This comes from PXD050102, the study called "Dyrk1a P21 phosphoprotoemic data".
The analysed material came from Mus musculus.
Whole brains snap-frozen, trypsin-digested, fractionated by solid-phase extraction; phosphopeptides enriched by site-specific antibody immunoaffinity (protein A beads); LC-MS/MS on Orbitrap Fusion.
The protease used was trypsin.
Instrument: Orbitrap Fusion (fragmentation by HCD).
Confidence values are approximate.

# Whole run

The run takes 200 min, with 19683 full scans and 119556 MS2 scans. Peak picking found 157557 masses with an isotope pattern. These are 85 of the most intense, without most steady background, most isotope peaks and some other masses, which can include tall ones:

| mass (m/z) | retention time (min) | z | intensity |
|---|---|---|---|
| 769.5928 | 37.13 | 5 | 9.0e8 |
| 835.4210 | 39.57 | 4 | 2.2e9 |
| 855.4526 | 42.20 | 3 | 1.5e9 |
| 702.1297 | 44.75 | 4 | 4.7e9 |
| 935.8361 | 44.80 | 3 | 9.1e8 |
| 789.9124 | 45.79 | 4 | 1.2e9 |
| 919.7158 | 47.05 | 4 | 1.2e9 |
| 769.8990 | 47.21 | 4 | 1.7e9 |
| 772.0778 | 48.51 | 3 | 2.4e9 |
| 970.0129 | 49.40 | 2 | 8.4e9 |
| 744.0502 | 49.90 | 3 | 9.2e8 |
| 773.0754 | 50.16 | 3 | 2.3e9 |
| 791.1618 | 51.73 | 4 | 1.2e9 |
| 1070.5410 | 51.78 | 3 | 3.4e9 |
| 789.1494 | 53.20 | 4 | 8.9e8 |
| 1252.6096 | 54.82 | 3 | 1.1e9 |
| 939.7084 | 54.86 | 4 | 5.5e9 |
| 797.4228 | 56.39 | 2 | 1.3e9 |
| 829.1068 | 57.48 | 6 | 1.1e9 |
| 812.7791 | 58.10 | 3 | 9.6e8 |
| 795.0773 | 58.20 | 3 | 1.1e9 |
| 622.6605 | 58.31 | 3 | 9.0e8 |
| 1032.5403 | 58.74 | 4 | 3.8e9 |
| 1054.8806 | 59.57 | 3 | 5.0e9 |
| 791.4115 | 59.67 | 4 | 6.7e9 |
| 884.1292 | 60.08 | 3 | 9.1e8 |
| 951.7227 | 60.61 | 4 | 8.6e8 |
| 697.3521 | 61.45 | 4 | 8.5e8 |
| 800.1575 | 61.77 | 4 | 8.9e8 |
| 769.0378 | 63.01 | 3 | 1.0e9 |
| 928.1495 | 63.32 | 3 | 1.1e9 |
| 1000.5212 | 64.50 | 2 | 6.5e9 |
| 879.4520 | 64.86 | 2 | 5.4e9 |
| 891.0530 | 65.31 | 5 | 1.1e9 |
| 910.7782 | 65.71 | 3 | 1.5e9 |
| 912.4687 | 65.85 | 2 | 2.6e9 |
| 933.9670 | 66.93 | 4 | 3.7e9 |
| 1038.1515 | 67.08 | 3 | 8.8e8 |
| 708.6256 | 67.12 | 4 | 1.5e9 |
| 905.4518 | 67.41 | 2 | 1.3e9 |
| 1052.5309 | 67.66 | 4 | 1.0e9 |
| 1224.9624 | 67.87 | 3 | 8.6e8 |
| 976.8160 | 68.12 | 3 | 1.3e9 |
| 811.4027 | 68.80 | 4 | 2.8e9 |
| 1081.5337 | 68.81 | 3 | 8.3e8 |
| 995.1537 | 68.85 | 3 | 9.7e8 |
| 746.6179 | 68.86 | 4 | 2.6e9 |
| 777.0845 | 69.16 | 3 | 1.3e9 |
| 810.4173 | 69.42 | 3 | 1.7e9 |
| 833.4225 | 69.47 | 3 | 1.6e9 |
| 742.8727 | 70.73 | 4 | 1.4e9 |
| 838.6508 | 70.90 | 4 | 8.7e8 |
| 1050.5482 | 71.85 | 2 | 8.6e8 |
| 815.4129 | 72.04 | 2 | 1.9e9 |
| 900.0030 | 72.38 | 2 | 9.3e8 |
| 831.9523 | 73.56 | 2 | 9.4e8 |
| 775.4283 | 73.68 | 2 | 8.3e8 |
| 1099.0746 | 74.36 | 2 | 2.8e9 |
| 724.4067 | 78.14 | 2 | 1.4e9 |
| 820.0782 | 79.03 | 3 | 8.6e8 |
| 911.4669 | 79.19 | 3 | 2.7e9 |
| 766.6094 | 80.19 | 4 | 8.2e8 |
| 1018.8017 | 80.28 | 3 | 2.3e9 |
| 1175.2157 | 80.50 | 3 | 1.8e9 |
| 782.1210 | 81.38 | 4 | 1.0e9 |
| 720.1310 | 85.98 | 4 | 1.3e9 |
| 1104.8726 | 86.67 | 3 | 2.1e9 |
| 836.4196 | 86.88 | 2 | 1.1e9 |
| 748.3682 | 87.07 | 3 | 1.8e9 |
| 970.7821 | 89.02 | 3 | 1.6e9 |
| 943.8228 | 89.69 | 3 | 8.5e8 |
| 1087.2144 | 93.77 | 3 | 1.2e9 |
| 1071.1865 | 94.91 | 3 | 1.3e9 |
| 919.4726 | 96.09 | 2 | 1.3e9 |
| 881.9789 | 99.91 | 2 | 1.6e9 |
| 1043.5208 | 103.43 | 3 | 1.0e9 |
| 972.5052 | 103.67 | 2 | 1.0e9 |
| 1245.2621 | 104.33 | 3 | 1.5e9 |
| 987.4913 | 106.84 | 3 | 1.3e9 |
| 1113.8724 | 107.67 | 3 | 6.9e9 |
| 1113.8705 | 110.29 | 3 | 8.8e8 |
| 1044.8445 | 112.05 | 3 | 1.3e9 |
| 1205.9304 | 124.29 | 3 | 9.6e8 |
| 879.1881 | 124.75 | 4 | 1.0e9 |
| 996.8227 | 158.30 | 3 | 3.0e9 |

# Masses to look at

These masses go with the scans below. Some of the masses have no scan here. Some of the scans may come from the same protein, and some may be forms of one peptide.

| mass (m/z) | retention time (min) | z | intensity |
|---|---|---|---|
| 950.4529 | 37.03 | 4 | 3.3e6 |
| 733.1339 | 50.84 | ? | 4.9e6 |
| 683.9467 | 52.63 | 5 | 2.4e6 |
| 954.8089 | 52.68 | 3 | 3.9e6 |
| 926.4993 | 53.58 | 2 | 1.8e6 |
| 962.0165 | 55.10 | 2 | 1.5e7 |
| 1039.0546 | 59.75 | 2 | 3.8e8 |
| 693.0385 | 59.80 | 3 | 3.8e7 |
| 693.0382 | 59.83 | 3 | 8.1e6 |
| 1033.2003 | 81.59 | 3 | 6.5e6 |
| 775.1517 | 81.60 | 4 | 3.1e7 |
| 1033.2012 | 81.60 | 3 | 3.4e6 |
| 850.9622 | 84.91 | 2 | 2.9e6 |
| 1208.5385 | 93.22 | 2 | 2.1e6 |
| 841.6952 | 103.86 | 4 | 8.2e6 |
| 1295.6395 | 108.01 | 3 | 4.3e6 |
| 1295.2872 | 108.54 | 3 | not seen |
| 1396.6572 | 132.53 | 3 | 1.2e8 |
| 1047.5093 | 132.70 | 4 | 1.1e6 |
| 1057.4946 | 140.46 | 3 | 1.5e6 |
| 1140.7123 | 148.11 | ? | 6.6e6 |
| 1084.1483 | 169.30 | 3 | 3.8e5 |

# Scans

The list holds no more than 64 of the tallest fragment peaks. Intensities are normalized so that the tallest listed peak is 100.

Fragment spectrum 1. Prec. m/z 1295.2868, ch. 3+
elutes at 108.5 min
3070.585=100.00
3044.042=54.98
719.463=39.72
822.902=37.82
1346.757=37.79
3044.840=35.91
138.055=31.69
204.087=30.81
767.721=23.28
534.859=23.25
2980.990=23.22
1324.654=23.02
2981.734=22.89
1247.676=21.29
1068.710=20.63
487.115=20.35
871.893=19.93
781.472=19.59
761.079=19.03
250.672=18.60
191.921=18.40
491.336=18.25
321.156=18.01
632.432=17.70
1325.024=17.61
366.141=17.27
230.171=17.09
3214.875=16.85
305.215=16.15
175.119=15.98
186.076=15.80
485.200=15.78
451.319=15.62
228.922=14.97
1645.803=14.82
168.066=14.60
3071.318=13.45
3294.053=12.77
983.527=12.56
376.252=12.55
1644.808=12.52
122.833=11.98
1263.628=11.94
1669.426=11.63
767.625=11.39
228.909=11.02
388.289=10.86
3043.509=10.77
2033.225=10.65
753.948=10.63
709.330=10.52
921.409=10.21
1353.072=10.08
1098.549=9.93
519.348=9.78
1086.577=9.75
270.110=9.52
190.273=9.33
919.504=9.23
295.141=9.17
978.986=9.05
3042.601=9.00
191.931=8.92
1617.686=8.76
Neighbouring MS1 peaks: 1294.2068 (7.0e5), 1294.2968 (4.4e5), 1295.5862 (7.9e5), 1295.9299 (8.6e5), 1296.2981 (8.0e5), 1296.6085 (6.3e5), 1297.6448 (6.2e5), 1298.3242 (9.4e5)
Peak annotations:
mz,ion
719.463,b4
822.902,y16-98(2+)
1346.757,b11
1324.654,y12
1247.676,b10
871.893,y16(2+)
781.472,y7
632.432,b3
305.215,tag ion
175.119,y1
1645.803,y16-98 13C
983.527,y9
1644.808,y16-98
1098.549,y10
519.348,b2
978.986,y19-98(2+)
Candidate sequences: {"[TMTpro]-TLLSPGGSTEVPGNSQPTNPPGS[Phospho]PEDSDLATALHR": "fairly high"}
Protein: Trafficking protein, kinesin binding 2 (Trak2, Q6P9N8)

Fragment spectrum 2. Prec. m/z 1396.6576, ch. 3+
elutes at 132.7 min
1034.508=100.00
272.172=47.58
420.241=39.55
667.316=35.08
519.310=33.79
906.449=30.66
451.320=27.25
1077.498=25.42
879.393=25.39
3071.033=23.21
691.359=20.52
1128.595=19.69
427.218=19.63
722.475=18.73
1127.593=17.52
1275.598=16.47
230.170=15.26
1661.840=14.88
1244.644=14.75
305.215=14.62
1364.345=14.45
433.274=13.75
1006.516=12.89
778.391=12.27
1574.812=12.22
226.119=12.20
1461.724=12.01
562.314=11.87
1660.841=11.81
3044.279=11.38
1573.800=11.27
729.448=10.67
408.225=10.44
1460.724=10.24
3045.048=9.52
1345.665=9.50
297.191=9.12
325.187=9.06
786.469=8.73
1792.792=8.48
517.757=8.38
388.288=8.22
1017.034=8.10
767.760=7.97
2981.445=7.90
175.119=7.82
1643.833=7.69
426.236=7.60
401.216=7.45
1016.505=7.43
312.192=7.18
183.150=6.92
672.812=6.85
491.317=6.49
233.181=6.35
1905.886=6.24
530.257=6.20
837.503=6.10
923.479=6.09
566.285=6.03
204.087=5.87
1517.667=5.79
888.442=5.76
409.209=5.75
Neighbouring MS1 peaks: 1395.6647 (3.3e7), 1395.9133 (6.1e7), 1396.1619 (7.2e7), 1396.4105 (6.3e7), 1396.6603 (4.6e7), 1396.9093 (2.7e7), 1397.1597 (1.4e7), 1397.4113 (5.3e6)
Peak annotations:
mz,ion
1034.508,b6
272.172,y2
667.316,y5
906.449,b5
1077.498,y9
879.393,y7
691.359,b3
427.218,PLTD internal
1275.598,y11
1661.840,b12 13C
1244.644,b8
305.215,tag ion
433.274,b1
1006.516,a6
778.391,b4
1574.812,b11 13C
226.119,QP internal
1461.724,b10 13C
562.314,b2
1660.841,b12
1573.800,b11
1460.724,b10
325.187,PAGV internal
175.119,y1
426.236,PAGVT internal
401.216,y3
1016.505,b6-18
312.192,PLT internal
672.812,y12-98(2+)
530.257,y4
888.442,b5-18
Candidate sequences: {"[TMTpro]-QEESQQPLTDLSPAGVTVLGAFGDS[Phospho]PTPTPDHEEPR via the M+1 peak": "fairly high"}
Protein: PILR alpha-associated neural protein (Pianp, Q6P1B3)

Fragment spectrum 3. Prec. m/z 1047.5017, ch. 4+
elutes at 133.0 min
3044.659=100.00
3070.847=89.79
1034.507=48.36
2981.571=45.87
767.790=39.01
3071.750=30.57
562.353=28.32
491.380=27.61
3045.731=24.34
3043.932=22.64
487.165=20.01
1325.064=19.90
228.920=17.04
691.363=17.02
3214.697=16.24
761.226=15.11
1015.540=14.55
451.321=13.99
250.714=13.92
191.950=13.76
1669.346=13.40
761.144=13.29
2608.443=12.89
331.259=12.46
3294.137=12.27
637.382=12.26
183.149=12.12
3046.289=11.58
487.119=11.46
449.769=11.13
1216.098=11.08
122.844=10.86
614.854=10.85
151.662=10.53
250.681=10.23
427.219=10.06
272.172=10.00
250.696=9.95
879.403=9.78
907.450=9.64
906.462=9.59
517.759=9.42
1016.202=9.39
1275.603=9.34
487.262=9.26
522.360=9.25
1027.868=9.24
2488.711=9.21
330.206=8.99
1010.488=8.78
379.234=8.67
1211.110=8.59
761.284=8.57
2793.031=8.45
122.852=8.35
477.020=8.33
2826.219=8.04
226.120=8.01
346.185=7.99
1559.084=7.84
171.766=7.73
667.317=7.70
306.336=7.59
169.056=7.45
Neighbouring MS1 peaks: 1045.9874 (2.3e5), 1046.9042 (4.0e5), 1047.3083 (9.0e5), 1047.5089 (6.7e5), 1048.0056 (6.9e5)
Peak annotations:
mz,ion
1034.507,b6
691.363,b3
272.172,y2
879.403,y7
906.462,b5
1275.603,y11
667.317,y5
Candidate sequences: {"[TMTpro]-QEESQQPLTDLS[Phospho]PAGVTVLGAFGDSPTPTPDHEEPR": "very low", "[TMTpro]-QEESQQPLTDLSPAGVTVLGAFGDS[Phospho]PTPTPDHEEPR": "very low", "[TMTpro]-QEESQQPLT[Phospho]DLSPAGVTVLGAFGDSPTPTPDHEEPR": "very low"}
Protein: PILR alpha-associated neural protein (Pianp, Q6P1B3), if the peptide is right

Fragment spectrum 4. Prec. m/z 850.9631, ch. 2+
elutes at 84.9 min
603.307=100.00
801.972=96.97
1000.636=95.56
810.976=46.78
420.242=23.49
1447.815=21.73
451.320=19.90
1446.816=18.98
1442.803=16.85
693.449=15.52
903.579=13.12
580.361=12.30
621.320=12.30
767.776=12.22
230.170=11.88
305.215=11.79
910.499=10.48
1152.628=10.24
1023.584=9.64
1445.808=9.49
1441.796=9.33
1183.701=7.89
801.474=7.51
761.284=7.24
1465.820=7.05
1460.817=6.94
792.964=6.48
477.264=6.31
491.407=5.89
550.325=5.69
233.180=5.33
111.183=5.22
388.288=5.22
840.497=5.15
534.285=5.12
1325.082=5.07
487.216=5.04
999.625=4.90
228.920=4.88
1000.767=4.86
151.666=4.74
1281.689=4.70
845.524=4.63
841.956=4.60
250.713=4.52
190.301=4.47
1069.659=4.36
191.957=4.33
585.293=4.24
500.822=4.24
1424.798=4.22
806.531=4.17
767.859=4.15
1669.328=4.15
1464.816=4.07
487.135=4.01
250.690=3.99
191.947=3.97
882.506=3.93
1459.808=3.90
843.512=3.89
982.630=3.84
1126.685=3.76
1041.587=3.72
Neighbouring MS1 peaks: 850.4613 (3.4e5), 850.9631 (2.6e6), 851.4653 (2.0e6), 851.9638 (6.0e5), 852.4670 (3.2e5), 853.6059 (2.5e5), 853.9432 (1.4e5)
Peak annotations:
mz,ion
603.307,b4-98
801.972,precursor-98(2+)
1000.636,y6
420.242,b1
451.320,y1
693.449,y3
903.579,y5
580.361,y2
305.215,tag ion
910.499,b7-98
1152.628,b9-98
1023.584,b8-98
1183.701,y9-98
477.264,b2
550.325,PPLLE internal
534.285,b3
1281.689,y9
841.956,precursor-18(2+)
1069.659,y7-98
500.822,y6(2+)
806.531,y4
982.630,y6-18
1126.685,y8-98
Candidate sequences: {"[TMTpro]-DGGS[Phospho]PPLLEK[TMTpro]": "high"}
Protein: BCL-6 corepressor (Bcor, Q8CGN4)

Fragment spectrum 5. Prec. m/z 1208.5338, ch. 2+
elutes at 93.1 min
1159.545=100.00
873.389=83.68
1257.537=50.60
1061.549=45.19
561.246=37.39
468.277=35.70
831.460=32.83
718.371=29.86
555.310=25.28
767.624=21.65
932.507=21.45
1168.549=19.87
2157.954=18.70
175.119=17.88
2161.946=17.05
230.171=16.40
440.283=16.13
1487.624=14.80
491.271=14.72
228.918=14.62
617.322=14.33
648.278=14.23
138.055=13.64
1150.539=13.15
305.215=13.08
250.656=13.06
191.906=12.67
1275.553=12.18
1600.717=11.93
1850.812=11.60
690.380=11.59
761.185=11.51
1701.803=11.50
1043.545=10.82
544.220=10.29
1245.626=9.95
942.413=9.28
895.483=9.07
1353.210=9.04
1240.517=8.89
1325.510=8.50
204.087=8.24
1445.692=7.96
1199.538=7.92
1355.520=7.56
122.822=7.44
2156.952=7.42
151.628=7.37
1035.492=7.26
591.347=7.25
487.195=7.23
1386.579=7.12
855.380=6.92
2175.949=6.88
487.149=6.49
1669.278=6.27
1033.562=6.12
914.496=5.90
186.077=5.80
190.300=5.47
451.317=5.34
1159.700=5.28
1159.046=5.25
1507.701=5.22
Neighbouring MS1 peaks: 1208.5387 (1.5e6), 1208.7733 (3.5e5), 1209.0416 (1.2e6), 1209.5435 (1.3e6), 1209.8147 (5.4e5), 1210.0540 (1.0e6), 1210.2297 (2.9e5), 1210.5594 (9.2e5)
Peak annotations:
mz,ion
1159.545,precursor-98(2+)
873.389,y7
1257.537,y11-98
1061.549,b6
561.246,y4
468.277,b1
831.460,b4
718.371,b3
555.310,b2
932.507,b5
175.119,y1
440.283,a1
1487.624,y13-98
648.278,y5
305.215,tag ion
1600.717,y14-98
1850.812,y16-98
690.380,a3
1043.545,b6-18
544.220,y4-17
1245.626,b8
942.413,y8-98
1445.692,b10-98
1355.520,y11
1386.579,y12-98
855.380,y7-18
914.496,b5-18
Candidate sequences: {"[TMTpro]-YSYLTEPSMS[Phospho]PQSPC[Carbamidomethyl]ER": "high"}
Protein: Ankyrin 3, epithelial (Ank3, A0A1W2P812)

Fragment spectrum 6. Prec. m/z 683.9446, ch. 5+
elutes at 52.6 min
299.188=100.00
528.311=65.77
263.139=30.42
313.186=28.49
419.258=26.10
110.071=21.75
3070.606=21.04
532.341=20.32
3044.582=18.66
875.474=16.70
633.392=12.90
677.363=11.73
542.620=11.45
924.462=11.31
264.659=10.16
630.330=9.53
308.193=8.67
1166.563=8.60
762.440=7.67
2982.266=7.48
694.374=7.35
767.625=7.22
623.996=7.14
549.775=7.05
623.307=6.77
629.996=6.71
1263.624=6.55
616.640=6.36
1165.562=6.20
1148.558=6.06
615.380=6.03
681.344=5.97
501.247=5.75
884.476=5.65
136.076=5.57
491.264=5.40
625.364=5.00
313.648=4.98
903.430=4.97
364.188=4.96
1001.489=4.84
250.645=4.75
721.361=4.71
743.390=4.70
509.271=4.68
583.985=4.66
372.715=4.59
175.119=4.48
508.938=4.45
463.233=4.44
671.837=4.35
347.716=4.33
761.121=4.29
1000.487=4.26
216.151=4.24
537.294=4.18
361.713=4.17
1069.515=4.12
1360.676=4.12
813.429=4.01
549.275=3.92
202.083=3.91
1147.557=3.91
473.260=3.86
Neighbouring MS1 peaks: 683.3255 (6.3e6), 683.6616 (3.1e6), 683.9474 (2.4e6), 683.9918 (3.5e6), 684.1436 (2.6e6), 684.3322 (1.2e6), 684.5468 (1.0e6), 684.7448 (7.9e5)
Peak annotations:
mz,ion
419.258,b1
110.071,immonium H
532.341,b2
875.474,y12-98(2+)
633.392,b3
677.363,y5
924.462,y12(2+)
762.440,b4
1263.624,y18(2+)
616.640,y12(3+)
615.380,b3-18
136.076,immonium Y
721.361,y15(3+)
175.119,y1
Candidate sequences: {"[TMTpro]-NLTEQNSYSNIPHEGK[TMTpro]HT[Phospho]PLYER": "fairly high"}
Protein: Constitutive coactivator of PPAR-gamma-like protein 1 (FAM120A, Q6A0A9)

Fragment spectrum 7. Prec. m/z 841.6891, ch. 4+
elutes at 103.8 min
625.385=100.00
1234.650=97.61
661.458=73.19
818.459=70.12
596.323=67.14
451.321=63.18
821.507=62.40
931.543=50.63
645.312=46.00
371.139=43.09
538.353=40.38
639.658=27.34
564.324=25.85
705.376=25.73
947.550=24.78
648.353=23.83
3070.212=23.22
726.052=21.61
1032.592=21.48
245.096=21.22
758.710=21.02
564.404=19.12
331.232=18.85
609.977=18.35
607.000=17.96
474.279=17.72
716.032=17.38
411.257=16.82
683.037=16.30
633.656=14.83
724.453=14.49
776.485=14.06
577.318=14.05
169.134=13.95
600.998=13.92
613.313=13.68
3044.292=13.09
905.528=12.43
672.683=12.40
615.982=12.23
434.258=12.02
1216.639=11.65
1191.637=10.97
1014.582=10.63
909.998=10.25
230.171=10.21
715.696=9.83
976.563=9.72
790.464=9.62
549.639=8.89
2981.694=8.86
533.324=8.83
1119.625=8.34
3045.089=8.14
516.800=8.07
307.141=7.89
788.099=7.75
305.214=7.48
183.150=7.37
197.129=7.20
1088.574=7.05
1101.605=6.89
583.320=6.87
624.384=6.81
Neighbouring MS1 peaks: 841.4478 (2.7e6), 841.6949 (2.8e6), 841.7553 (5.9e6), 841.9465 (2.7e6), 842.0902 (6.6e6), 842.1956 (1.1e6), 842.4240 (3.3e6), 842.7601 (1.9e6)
Peak annotations:
mz,ion
661.458,y3
451.321,y1
639.658,b12(3+)
758.710,b15(3+)
564.404,y2
331.232,y3(2+)
716.032,b14(3+) 13C
776.485,y4
905.528,y5
672.683,b13(3+)
615.982,b11(3+)
909.998,b12-98(2+)
715.696,b14(3+)
976.563,y6
305.214,tag ion
1088.574,b15-98(2+)
Candidate sequences: {"[TMTpro]-K[TMTpro]LSGDS[Phospho]THTETAVEELAEDPLK[TMTpro] via the M+1 peak": "low", "[TMTpro]-K[TMTpro]LS[Phospho]GDSTHTETAVEELAEDPLK[TMTpro] via the M+1 peak": "very low", "[TMTpro]-K[TMTpro]LSGDST[Phospho]HTETAVEELAEDPLK[TMTpro] via the M+1 peak": "very low", "[TMTpro]-K[TMTpro]LSGDSTHT[Phospho]ETAVEELAEDPLK[TMTpro] via the M+1 peak": "very low"}
Protein: BCL-6 corepressor (Bcor, Q8CGN4)

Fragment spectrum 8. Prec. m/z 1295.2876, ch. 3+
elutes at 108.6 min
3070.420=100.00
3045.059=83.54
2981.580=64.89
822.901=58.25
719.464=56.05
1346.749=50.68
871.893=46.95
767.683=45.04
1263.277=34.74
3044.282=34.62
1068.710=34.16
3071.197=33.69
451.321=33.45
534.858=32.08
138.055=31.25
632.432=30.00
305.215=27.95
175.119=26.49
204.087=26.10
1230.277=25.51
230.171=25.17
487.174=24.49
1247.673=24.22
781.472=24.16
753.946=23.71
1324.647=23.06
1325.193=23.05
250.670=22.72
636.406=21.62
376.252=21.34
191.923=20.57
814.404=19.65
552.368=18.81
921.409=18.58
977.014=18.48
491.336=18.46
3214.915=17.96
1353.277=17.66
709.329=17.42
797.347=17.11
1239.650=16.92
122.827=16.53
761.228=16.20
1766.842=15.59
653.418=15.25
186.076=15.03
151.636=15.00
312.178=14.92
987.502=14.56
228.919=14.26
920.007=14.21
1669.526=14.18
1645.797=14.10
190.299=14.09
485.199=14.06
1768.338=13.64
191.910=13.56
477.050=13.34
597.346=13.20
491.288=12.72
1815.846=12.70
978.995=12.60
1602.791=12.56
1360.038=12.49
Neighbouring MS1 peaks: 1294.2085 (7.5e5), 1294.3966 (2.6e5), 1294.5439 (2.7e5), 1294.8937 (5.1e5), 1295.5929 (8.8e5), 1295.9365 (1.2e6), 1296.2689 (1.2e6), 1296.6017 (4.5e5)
Same precursor as scan 1 and at about the same time. Shared peaks include that scan's b3, b4, b10, b11, y1, y7, y12 and y16(2+).
Peak annotations:
mz,ion
822.901,y16-98(2+)
719.464,b4
1346.749,b11
871.893,y16(2+)
632.432,b3
305.215,tag ion
175.119,y1
1247.673,b10
781.472,y7
1324.647,y12
312.178,y2
597.346,y5
Candidate sequences: {"[TMTpro]-TLLSPGGSTEVPGNSQPTNPPGS[Phospho]PEDSDLATALHR": "fairly high"}
Protein: Trafficking protein, kinesin binding 2 (Trak2, Q6P9N8)

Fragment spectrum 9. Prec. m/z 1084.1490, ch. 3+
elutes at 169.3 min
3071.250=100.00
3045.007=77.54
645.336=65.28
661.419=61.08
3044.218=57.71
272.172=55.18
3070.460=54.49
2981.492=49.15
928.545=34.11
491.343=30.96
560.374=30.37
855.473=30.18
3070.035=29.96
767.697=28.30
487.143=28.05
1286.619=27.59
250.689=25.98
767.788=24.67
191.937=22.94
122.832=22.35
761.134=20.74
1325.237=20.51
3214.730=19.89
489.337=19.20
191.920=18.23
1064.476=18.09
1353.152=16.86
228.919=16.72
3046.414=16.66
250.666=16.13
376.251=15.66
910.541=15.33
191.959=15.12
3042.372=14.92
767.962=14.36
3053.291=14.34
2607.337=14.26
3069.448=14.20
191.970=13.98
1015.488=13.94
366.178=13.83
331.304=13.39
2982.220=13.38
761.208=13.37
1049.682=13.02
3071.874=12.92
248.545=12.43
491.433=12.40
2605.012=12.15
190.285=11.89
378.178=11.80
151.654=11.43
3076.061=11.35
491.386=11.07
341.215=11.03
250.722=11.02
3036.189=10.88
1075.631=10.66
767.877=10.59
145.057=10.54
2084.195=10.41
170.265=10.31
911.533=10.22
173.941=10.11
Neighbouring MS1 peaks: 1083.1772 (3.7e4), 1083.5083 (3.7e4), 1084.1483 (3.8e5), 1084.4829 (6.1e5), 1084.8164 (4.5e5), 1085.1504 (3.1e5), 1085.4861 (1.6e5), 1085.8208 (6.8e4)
Peak annotations:
mz,ion
645.336,y5
661.419,b4
272.172,y2
928.545,b7-98
560.374,b3
855.473,y7
1286.619,y11
489.337,b2
376.251,b1
Candidate sequences: {"[TMTpro]-ALATPST[Phospho]PPNS[Phospho]PAQS[Phospho]PC[Carbamidomethyl]SSPLPFEPR": "low", "[TMTpro]-ALATPS[Phospho]TPPNS[Phospho]PAQS[Phospho]PC[Carbamidomethyl]SSPLPFEPR": "very low"}
Protein: Trafficking protein, kinesin binding 2 (Trak2, Q6P9N8)

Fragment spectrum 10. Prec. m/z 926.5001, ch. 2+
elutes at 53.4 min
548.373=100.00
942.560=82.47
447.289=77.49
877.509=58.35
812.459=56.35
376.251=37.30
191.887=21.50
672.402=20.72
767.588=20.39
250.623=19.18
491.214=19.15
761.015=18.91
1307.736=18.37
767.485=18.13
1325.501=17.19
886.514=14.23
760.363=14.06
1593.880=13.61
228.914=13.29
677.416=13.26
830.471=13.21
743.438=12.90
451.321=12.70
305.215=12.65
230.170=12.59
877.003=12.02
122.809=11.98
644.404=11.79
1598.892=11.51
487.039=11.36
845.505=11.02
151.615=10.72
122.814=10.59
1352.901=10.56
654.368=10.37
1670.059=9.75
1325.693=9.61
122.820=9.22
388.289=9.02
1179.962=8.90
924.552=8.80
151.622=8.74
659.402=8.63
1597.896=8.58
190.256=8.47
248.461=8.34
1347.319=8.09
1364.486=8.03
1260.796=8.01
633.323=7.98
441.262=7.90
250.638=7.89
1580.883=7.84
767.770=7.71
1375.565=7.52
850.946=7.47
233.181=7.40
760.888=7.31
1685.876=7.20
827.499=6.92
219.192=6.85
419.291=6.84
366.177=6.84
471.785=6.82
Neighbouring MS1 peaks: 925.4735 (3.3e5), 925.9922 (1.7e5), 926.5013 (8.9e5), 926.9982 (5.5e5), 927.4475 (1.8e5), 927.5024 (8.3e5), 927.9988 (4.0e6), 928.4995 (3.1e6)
Peak annotations:
mz,ion
548.373,y2
942.560,y6
447.289,b2
877.509,precursor-98(2+)
812.459,b7-98
376.251,b1
672.402,b5
1307.736,y11-98
677.416,y3
743.438,b6
451.321,y1
305.215,tag ion
644.404,a5
845.505,y5
654.368,y11-98(2+)
924.552,y6-18
659.402,y3-18
827.499,y5-18
419.291,a2
471.785,y6(2+)
Candidate sequences: {"[TMTpro]-AAPGAAS[Phospho]PPAEPK[TMTpro]": "high"}
Protein: Ubiquilin-2 (Ubqln2, Q9QZM0)

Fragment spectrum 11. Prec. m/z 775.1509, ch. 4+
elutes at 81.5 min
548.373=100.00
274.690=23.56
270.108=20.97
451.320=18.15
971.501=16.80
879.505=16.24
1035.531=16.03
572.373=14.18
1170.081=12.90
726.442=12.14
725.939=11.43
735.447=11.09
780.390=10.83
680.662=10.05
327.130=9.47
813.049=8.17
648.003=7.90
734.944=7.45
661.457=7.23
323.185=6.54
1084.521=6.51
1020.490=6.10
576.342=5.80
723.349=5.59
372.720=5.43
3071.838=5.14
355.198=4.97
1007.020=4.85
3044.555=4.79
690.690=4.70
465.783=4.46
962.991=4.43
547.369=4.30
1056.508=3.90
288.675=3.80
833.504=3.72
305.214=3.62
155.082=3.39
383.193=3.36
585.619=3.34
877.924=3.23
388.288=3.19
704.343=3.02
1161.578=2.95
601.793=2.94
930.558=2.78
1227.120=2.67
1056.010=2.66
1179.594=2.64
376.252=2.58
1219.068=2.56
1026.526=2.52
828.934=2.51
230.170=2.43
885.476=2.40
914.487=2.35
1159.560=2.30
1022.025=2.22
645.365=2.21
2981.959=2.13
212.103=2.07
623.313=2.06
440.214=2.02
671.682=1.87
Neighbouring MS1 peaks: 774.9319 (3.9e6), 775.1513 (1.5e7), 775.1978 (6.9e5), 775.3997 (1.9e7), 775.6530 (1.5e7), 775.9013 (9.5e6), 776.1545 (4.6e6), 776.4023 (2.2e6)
Peak annotations:
mz,ion
548.373,y2
274.690,y2(2+)
270.108,PGD internal
451.320,y1
971.501,b16-98(2+)
1035.531,b18-98(2+)
1170.081,b21-98(2+)
680.662,b16(3+)
327.130,GPGD internal
813.049,b21(3+)
661.457,y3
323.185,b3-98(2+)
1084.521,b18(2+)
1020.490,b16(2+)
576.342,b2
723.349,b18(3+)
372.720,b4-98(2+)
1007.020,b17-98(2+)
465.783,y6(2+)
1056.508,b17(2+) 13C
288.675,b2(2+)
833.504,y5
305.214,tag ion
155.082,GP internal
383.193,PGDL internal
585.619,b13(3+)
877.924,b13(2+)
704.343,b17(3+)
930.558,y6
1056.010,b17(2+)
1219.068,b21(2+)
828.934,b13-98(2+)
885.476,b14-98(2+)
1159.560,b9-98
645.365,b3-98
212.103,GPG internal
623.313,b14(3+)
Candidate sequences: {"[TMTpro]-RDS[Phospho]VGGEGDREVLLGDAGPGDLPK[TMTpro]": "high"}
Protein: Acetyl-coenzyme A transporter 1 (Slc33a1, Q99J27)

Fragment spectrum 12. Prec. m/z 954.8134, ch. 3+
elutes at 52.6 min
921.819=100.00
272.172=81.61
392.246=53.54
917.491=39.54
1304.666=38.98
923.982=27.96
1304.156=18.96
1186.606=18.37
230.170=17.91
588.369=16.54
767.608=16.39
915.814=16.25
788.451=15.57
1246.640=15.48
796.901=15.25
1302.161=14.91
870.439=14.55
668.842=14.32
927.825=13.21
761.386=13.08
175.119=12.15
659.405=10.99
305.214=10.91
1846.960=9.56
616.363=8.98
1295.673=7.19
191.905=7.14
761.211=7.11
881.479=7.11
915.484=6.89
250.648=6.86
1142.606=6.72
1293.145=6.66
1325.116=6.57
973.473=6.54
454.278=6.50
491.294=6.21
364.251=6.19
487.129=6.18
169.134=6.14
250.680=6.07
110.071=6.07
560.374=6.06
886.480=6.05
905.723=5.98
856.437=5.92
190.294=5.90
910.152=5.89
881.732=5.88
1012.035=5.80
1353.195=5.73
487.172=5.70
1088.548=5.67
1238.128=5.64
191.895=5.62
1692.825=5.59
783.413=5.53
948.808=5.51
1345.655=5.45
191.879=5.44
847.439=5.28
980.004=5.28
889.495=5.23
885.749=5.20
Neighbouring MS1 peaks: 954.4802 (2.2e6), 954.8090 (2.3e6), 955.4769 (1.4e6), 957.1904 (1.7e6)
Peak annotations:
mz,ion
921.819,precursor-98(3+)
272.172,y2
392.246,b1
917.491,b6
923.982,y16-98(2+)
1186.606,y21-98(2+)
588.369,b3
788.451,b5
1246.640,b20-98(2+)
175.119,y1
659.405,b4
305.214,tag ion
1846.960,y16-98
454.278,y4-98
364.251,a1
560.374,a3
1088.548,y19-98(2+)
948.808,precursor-17(3+)
889.495,a6
Candidate sequences: {"[TMTpro]-SPVAEEPGGSGSNSSETK[TMTpro]LS[Phospho]PR via the M+1 peak": "fairly high"}
Protein: SH3 domain-binding protein 5-like (Sh3bp5l, Q99LH9)

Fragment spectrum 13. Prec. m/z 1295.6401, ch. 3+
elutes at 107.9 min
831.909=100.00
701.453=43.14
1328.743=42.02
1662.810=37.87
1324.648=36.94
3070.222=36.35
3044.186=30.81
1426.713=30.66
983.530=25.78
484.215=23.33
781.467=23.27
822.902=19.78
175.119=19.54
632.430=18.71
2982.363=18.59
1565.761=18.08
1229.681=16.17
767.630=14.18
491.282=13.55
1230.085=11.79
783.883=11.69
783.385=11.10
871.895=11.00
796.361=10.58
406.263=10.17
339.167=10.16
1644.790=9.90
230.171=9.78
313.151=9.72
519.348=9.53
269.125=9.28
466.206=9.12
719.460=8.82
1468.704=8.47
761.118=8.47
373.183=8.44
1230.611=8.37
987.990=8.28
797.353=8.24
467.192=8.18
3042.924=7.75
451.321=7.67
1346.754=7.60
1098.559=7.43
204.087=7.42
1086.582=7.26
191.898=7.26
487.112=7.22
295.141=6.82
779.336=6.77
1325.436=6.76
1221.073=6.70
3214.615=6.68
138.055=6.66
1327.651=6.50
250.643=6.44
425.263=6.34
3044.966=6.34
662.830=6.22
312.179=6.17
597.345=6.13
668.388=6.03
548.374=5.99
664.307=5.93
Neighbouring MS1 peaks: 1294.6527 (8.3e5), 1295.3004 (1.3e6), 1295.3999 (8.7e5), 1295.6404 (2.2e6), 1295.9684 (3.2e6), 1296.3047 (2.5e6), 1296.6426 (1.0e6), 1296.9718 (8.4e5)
Peak annotations:
mz,ion
831.909,y16(2+)
701.453,b4-18
1328.743,b11-98
1662.810,y16
1324.648,y12
1426.713,b11
983.530,y9
484.215,PGNSQ internal
781.467,y7
822.902,y16-18(2+)
175.119,y1
632.430,b3
1565.761,y15
1229.681,b10-98
1230.085,y24(2+)
783.883,y15(2+) 13C
783.385,y15(2+)
406.263,b1
339.167,PPGS internal
1644.790,y16-18
313.151,SQP internal
519.348,b2
269.125,PGN internal
719.460,b4
1468.704,y14
1098.559,y10
295.141,SQP-18 internal
1221.073,y24-18(2+)
1327.651,b10
425.263,y3
662.830,y12(2+)
312.179,y2
597.345,y5
668.388,y6
Candidate sequences: {"[TMTpro]-TLLSPGGS[Phospho]TEVPGNSQPTN[Deamidated]PPGSPEDSDLATALHR": "very low", "[TMTpro]-TLLS[Phospho]PGGSTEVPGNSQPTNPPGSPEDSDLATALHR via the M+1 peak": "very low", "[TMTpro]-TLLSPGGS[Phospho]TEVPGNSQPTNPPGSPEDSDLATALHR via the M+1 peak": "very low", "[TMTpro]-TLLSPGGS[Phospho]TEVPGN[Deamidated]SQPTNPPGSPEDSDLATALHR": "very low"}
Protein: Trafficking protein, kinesin binding 2 (Trak2, Q6P9N8), if the peptide is right

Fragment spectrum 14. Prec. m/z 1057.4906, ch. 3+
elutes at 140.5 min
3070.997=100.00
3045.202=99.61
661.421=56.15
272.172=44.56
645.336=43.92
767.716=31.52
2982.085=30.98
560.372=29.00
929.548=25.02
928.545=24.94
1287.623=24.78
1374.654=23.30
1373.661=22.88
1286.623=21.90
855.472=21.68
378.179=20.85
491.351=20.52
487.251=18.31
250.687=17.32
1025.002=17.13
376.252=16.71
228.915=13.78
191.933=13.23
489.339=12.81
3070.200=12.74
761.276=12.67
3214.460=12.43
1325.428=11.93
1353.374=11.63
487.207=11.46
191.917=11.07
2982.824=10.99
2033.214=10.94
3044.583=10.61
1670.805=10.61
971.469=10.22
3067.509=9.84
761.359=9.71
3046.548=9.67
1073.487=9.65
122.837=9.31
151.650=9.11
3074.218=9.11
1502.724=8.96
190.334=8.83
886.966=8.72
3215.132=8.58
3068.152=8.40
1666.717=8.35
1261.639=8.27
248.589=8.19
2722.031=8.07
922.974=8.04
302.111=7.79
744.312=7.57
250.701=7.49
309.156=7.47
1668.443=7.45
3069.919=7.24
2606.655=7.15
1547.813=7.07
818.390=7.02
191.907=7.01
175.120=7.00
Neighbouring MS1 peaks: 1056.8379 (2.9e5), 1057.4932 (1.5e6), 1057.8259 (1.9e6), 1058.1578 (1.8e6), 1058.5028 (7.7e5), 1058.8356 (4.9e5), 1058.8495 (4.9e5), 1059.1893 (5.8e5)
Peak annotations:
mz,ion
661.421,b4
272.172,y2
645.336,y5
560.372,b3
929.548,b7-98 13C
928.545,b7-98
1287.623,y11 13C
1374.654,y12 13C
1373.661,y12
1286.623,y11
855.472,y7
376.252,b1
489.339,b2
309.156,PPN internal
175.120,y1
Candidate sequences: {"[TMTpro]-ALATPST[Phospho]PPNS[Phospho]PAQSPC[Carbamidomethyl]SSPLPFEPR": "low", "[TMTpro]-ALATPS[Phospho]TPPNS[Phospho]PAQSPC[Carbamidomethyl]SSPLPFEPR": "very low"}
Protein: Trafficking protein, kinesin binding 2 (Trak2, Q6P9N8)

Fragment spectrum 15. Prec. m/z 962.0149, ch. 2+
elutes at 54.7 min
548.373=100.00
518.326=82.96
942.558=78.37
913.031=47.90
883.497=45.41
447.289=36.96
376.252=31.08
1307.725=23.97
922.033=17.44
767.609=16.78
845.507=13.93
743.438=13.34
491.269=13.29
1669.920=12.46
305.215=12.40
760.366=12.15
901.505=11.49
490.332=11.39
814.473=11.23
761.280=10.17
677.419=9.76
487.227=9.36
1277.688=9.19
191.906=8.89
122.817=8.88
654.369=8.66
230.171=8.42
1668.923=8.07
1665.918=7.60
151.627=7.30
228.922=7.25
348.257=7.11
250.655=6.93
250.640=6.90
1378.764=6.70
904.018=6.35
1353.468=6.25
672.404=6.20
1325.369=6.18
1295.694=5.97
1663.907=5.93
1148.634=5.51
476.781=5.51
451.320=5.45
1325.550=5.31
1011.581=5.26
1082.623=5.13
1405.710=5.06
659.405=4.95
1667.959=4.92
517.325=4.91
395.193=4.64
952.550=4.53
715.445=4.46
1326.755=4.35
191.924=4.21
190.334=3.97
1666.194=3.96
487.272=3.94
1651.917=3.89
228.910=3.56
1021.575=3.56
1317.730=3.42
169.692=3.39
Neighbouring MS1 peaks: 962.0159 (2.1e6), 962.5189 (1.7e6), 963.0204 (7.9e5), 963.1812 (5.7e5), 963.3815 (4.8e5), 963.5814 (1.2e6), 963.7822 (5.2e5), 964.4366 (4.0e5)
Relative to scan 10, the neutral mass is about 71.03 Da heavier. The peaks in common include that scan's b1, b2, y1, y2, y3, y5 and y6. Shifted by that mass: that scan's b5 to 743.438 (b6 here), b6 to 814.473 (b7 here).
Peak annotations:
mz,ion
548.373,y2
518.326,b3
942.558,y6
913.031,precursor-98(2+)
883.497,b8-98
447.289,b2
376.252,b1
1307.725,y11-98
845.507,y5
743.438,b6
305.215,tag ion
490.332,a3
814.473,b7
677.419,y3
1277.688,b12-98
654.369,y11-98(2+)
348.257,a1
1378.764,y12-98
672.404,b5
1148.634,b11-98
451.320,y1
1011.581,y7-98
1082.623,y8-98
1405.710,y11
659.405,y3-18
395.193,PPAE internal
715.445,a6
Candidate sequences: {"[TMTpro]-AAAPGAAS[Phospho]PPAEPK[TMTpro]": "high"}
Protein: Ubiquilin-2 (Ubqln2, Q9QZM0)

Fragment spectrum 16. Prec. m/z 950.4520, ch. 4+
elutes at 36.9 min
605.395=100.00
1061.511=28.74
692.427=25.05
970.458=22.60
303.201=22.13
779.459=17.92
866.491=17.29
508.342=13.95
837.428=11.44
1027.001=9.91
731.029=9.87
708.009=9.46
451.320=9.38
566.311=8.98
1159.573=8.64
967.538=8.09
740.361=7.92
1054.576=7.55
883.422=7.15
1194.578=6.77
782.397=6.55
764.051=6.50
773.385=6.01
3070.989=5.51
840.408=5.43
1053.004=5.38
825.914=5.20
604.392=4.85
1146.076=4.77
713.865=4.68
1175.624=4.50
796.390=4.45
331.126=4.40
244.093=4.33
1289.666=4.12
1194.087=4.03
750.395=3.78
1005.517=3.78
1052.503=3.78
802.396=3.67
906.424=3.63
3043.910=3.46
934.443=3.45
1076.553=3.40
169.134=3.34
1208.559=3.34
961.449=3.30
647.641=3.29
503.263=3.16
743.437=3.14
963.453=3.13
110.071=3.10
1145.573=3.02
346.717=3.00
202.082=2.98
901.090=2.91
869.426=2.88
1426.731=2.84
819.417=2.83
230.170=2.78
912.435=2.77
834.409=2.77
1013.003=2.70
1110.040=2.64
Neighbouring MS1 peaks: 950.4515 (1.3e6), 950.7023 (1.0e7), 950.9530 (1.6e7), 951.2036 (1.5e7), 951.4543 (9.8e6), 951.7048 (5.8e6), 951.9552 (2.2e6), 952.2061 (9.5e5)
Peak annotations: no ion series assigned
Candidate sequences: no reliable match

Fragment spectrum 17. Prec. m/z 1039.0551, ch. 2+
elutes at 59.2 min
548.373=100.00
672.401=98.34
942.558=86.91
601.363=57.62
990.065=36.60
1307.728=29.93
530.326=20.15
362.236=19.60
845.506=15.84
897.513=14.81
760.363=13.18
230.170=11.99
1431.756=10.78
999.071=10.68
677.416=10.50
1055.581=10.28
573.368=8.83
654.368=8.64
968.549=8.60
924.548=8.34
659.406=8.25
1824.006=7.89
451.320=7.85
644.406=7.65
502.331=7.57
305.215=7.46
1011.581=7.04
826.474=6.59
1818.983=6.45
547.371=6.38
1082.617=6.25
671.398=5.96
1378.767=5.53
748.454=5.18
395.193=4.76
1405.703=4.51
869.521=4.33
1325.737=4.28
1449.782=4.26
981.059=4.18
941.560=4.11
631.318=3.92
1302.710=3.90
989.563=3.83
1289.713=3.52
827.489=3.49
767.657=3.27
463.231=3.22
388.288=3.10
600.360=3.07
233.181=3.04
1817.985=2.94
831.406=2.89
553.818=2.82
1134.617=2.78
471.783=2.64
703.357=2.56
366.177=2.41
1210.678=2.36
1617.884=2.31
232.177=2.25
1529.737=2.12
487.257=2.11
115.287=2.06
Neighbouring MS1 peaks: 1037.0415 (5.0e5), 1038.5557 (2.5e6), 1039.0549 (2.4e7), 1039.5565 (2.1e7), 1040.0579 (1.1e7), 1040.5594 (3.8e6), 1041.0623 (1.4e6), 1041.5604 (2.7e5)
Against scan 15, the neutral mass is about 154.08 Da heavier. Shared peaks include that scan's y1, y2, y3, y5, y6 and y11. Moved by the same mass: that scan's b1 to 530.326 (b3 here), b2 to 601.363 (b4 here), b3 to 672.401 (b5 here), b5 to 826.474 (b7 here), b6 to 897.513 (b8 here).
Peak annotations:
mz,ion
548.373,y2
672.401,b5
942.558,y6
601.363,b4
990.065,precursor-98(2+)
1307.728,y11-98
530.326,b3
362.236,b1
845.506,y5
897.513,b8
1431.756,b14-98
677.416,y3
573.368,a4
654.368,y11-98(2+)
968.549,b9
924.548,y6-18
659.406,y3-18
451.320,y1
644.406,a5
502.331,a3
305.215,tag ion
1011.581,y7-98
826.474,b7
1082.617,y8-98
1378.767,y12-98
748.454,y4
395.193,PPAE internal
1405.703,y11
869.521,a8
1302.710,b13-98
827.489,y5-18
1134.617,b11-98
703.357,y11(2+)
1210.678,y10-98
1617.884,y15-98
1529.737,b14
Candidate sequences: {"[TMTpro]-GPAAAPGAAS[Phospho]PPAEPK[TMTpro]": "high"}
Protein: Ubiquilin-2 (Ubqln2, Q9QZM0)

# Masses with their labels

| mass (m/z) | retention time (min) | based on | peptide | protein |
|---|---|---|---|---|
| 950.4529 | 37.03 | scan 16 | not assigned | - |
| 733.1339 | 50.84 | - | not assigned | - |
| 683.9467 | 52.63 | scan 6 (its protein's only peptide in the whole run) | [TMTpro]-NLTEQNSYSNIPHEGK[TMTpro]HT[Phospho]PLYER | FAM120A (rests on one peptide) |
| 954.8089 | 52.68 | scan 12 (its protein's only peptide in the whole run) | [TMTpro]-SPVAEEPGGSGSNSSETK[TMTpro]LS[Phospho]PR via the M+1 peak | Sh3bp5l (rests on one peptide) |
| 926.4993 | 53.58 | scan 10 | [TMTpro]-AAPGAAS[Phospho]PPAEPK[TMTpro] | Ubqln2 |
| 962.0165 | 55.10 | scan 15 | [TMTpro]-AAAPGAAS[Phospho]PPAEPK[TMTpro] | Ubqln2 |
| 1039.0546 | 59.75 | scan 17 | [TMTpro]-GPAAAPGAAS[Phospho]PPAEPK[TMTpro] | Ubqln2 |
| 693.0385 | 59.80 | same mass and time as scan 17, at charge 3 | [TMTpro]-GPAAAPGAAS[Phospho]PPAEPK[TMTpro] | Ubqln2 |
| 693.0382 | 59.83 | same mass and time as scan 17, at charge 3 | [TMTpro]-GPAAAPGAAS[Phospho]PPAEPK[TMTpro] | Ubqln2 |
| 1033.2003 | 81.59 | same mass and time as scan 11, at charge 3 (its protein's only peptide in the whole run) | [TMTpro]-RDS[Phospho]VGGEGDREVLLGDAGPGDLPK[TMTpro] | Slc33a1 (rests on one peptide) |
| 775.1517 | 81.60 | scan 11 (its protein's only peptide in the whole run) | [TMTpro]-RDS[Phospho]VGGEGDREVLLGDAGPGDLPK[TMTpro] | Slc33a1 (rests on one peptide) |
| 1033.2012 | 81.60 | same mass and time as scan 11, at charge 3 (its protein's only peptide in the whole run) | [TMTpro]-RDS[Phospho]VGGEGDREVLLGDAGPGDLPK[TMTpro] | Slc33a1 (rests on one peptide) |
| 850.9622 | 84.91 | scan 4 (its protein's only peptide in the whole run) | [TMTpro]-DGGS[Phospho]PPLLEK[TMTpro] | Bcor (rests on one peptide) |
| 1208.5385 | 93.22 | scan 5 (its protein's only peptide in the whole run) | [TMTpro]-YSYLTEPSMS[Phospho]PQSPC[Carbamidomethyl]ER | Ank3 (rests on one peptide) |
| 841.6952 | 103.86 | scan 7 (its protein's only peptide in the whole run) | [TMTpro]-K[TMTpro]LSGDS[Phospho]THTETAVEELAEDPLK[TMTpro] via the M+1 peak (site uncertain) | Bcor (rests on one peptide) |
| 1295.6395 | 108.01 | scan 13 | [TMTpro]-TLLSPGGS[Phospho]TEVPGNSQPTN[Deamidated]PPGSPEDSDLATALHR (only a guess) | Trak2, if the peptide is right |
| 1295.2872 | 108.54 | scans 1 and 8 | [TMTpro]-TLLSPGGSTEVPGNSQPTNPPGS[Phospho]PEDSDLATALHR | Trak2 |
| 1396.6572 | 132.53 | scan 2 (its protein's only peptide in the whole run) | [TMTpro]-QEESQQPLTDLSPAGVTVLGAFGDS[Phospho]PTPTPDHEEPR via the M+1 peak | Pianp (rests on one peptide) |
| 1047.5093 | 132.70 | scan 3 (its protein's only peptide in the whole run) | [TMTpro]-QEESQQPLTDLS[Phospho]PAGVTVLGAFGDSPTPTPDHEEPR (only a guess) | Pianp, if the peptide is right (rests on one peptide) |
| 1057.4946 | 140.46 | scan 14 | [TMTpro]-ALATPST[Phospho]PPNS[Phospho]PAQSPC[Carbamidomethyl]SSPLPFEPR (site uncertain) | Trak2 |
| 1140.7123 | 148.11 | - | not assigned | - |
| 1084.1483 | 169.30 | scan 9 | [TMTpro]-ALATPST[Phospho]PPNS[Phospho]PAQS[Phospho]PC[Carbamidomethyl]SSPLPFEPR (site uncertain) | Trak2 |

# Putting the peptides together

- Scans 1, 8, 9 and 14: 2 peptides of Trafficking protein, kinesin binding 2 (Trak2, Q6P9N8). These scans cover residues 452-486 and 769-794 of its 913 residues. Scan 13 may belong here too.
- Scans 4 and 7: 2 peptides of BCL-6 corepressor (Bcor, Q8CGN4). These scans cover residues 420-429 and 1141-1162 of its 1759 residues.
- Scans 10, 15 and 17: 3 peptides of Ubiquilin-2 (Ubqln2, Q9QZM0). These scans cover residues 16-31 of its 638 residues.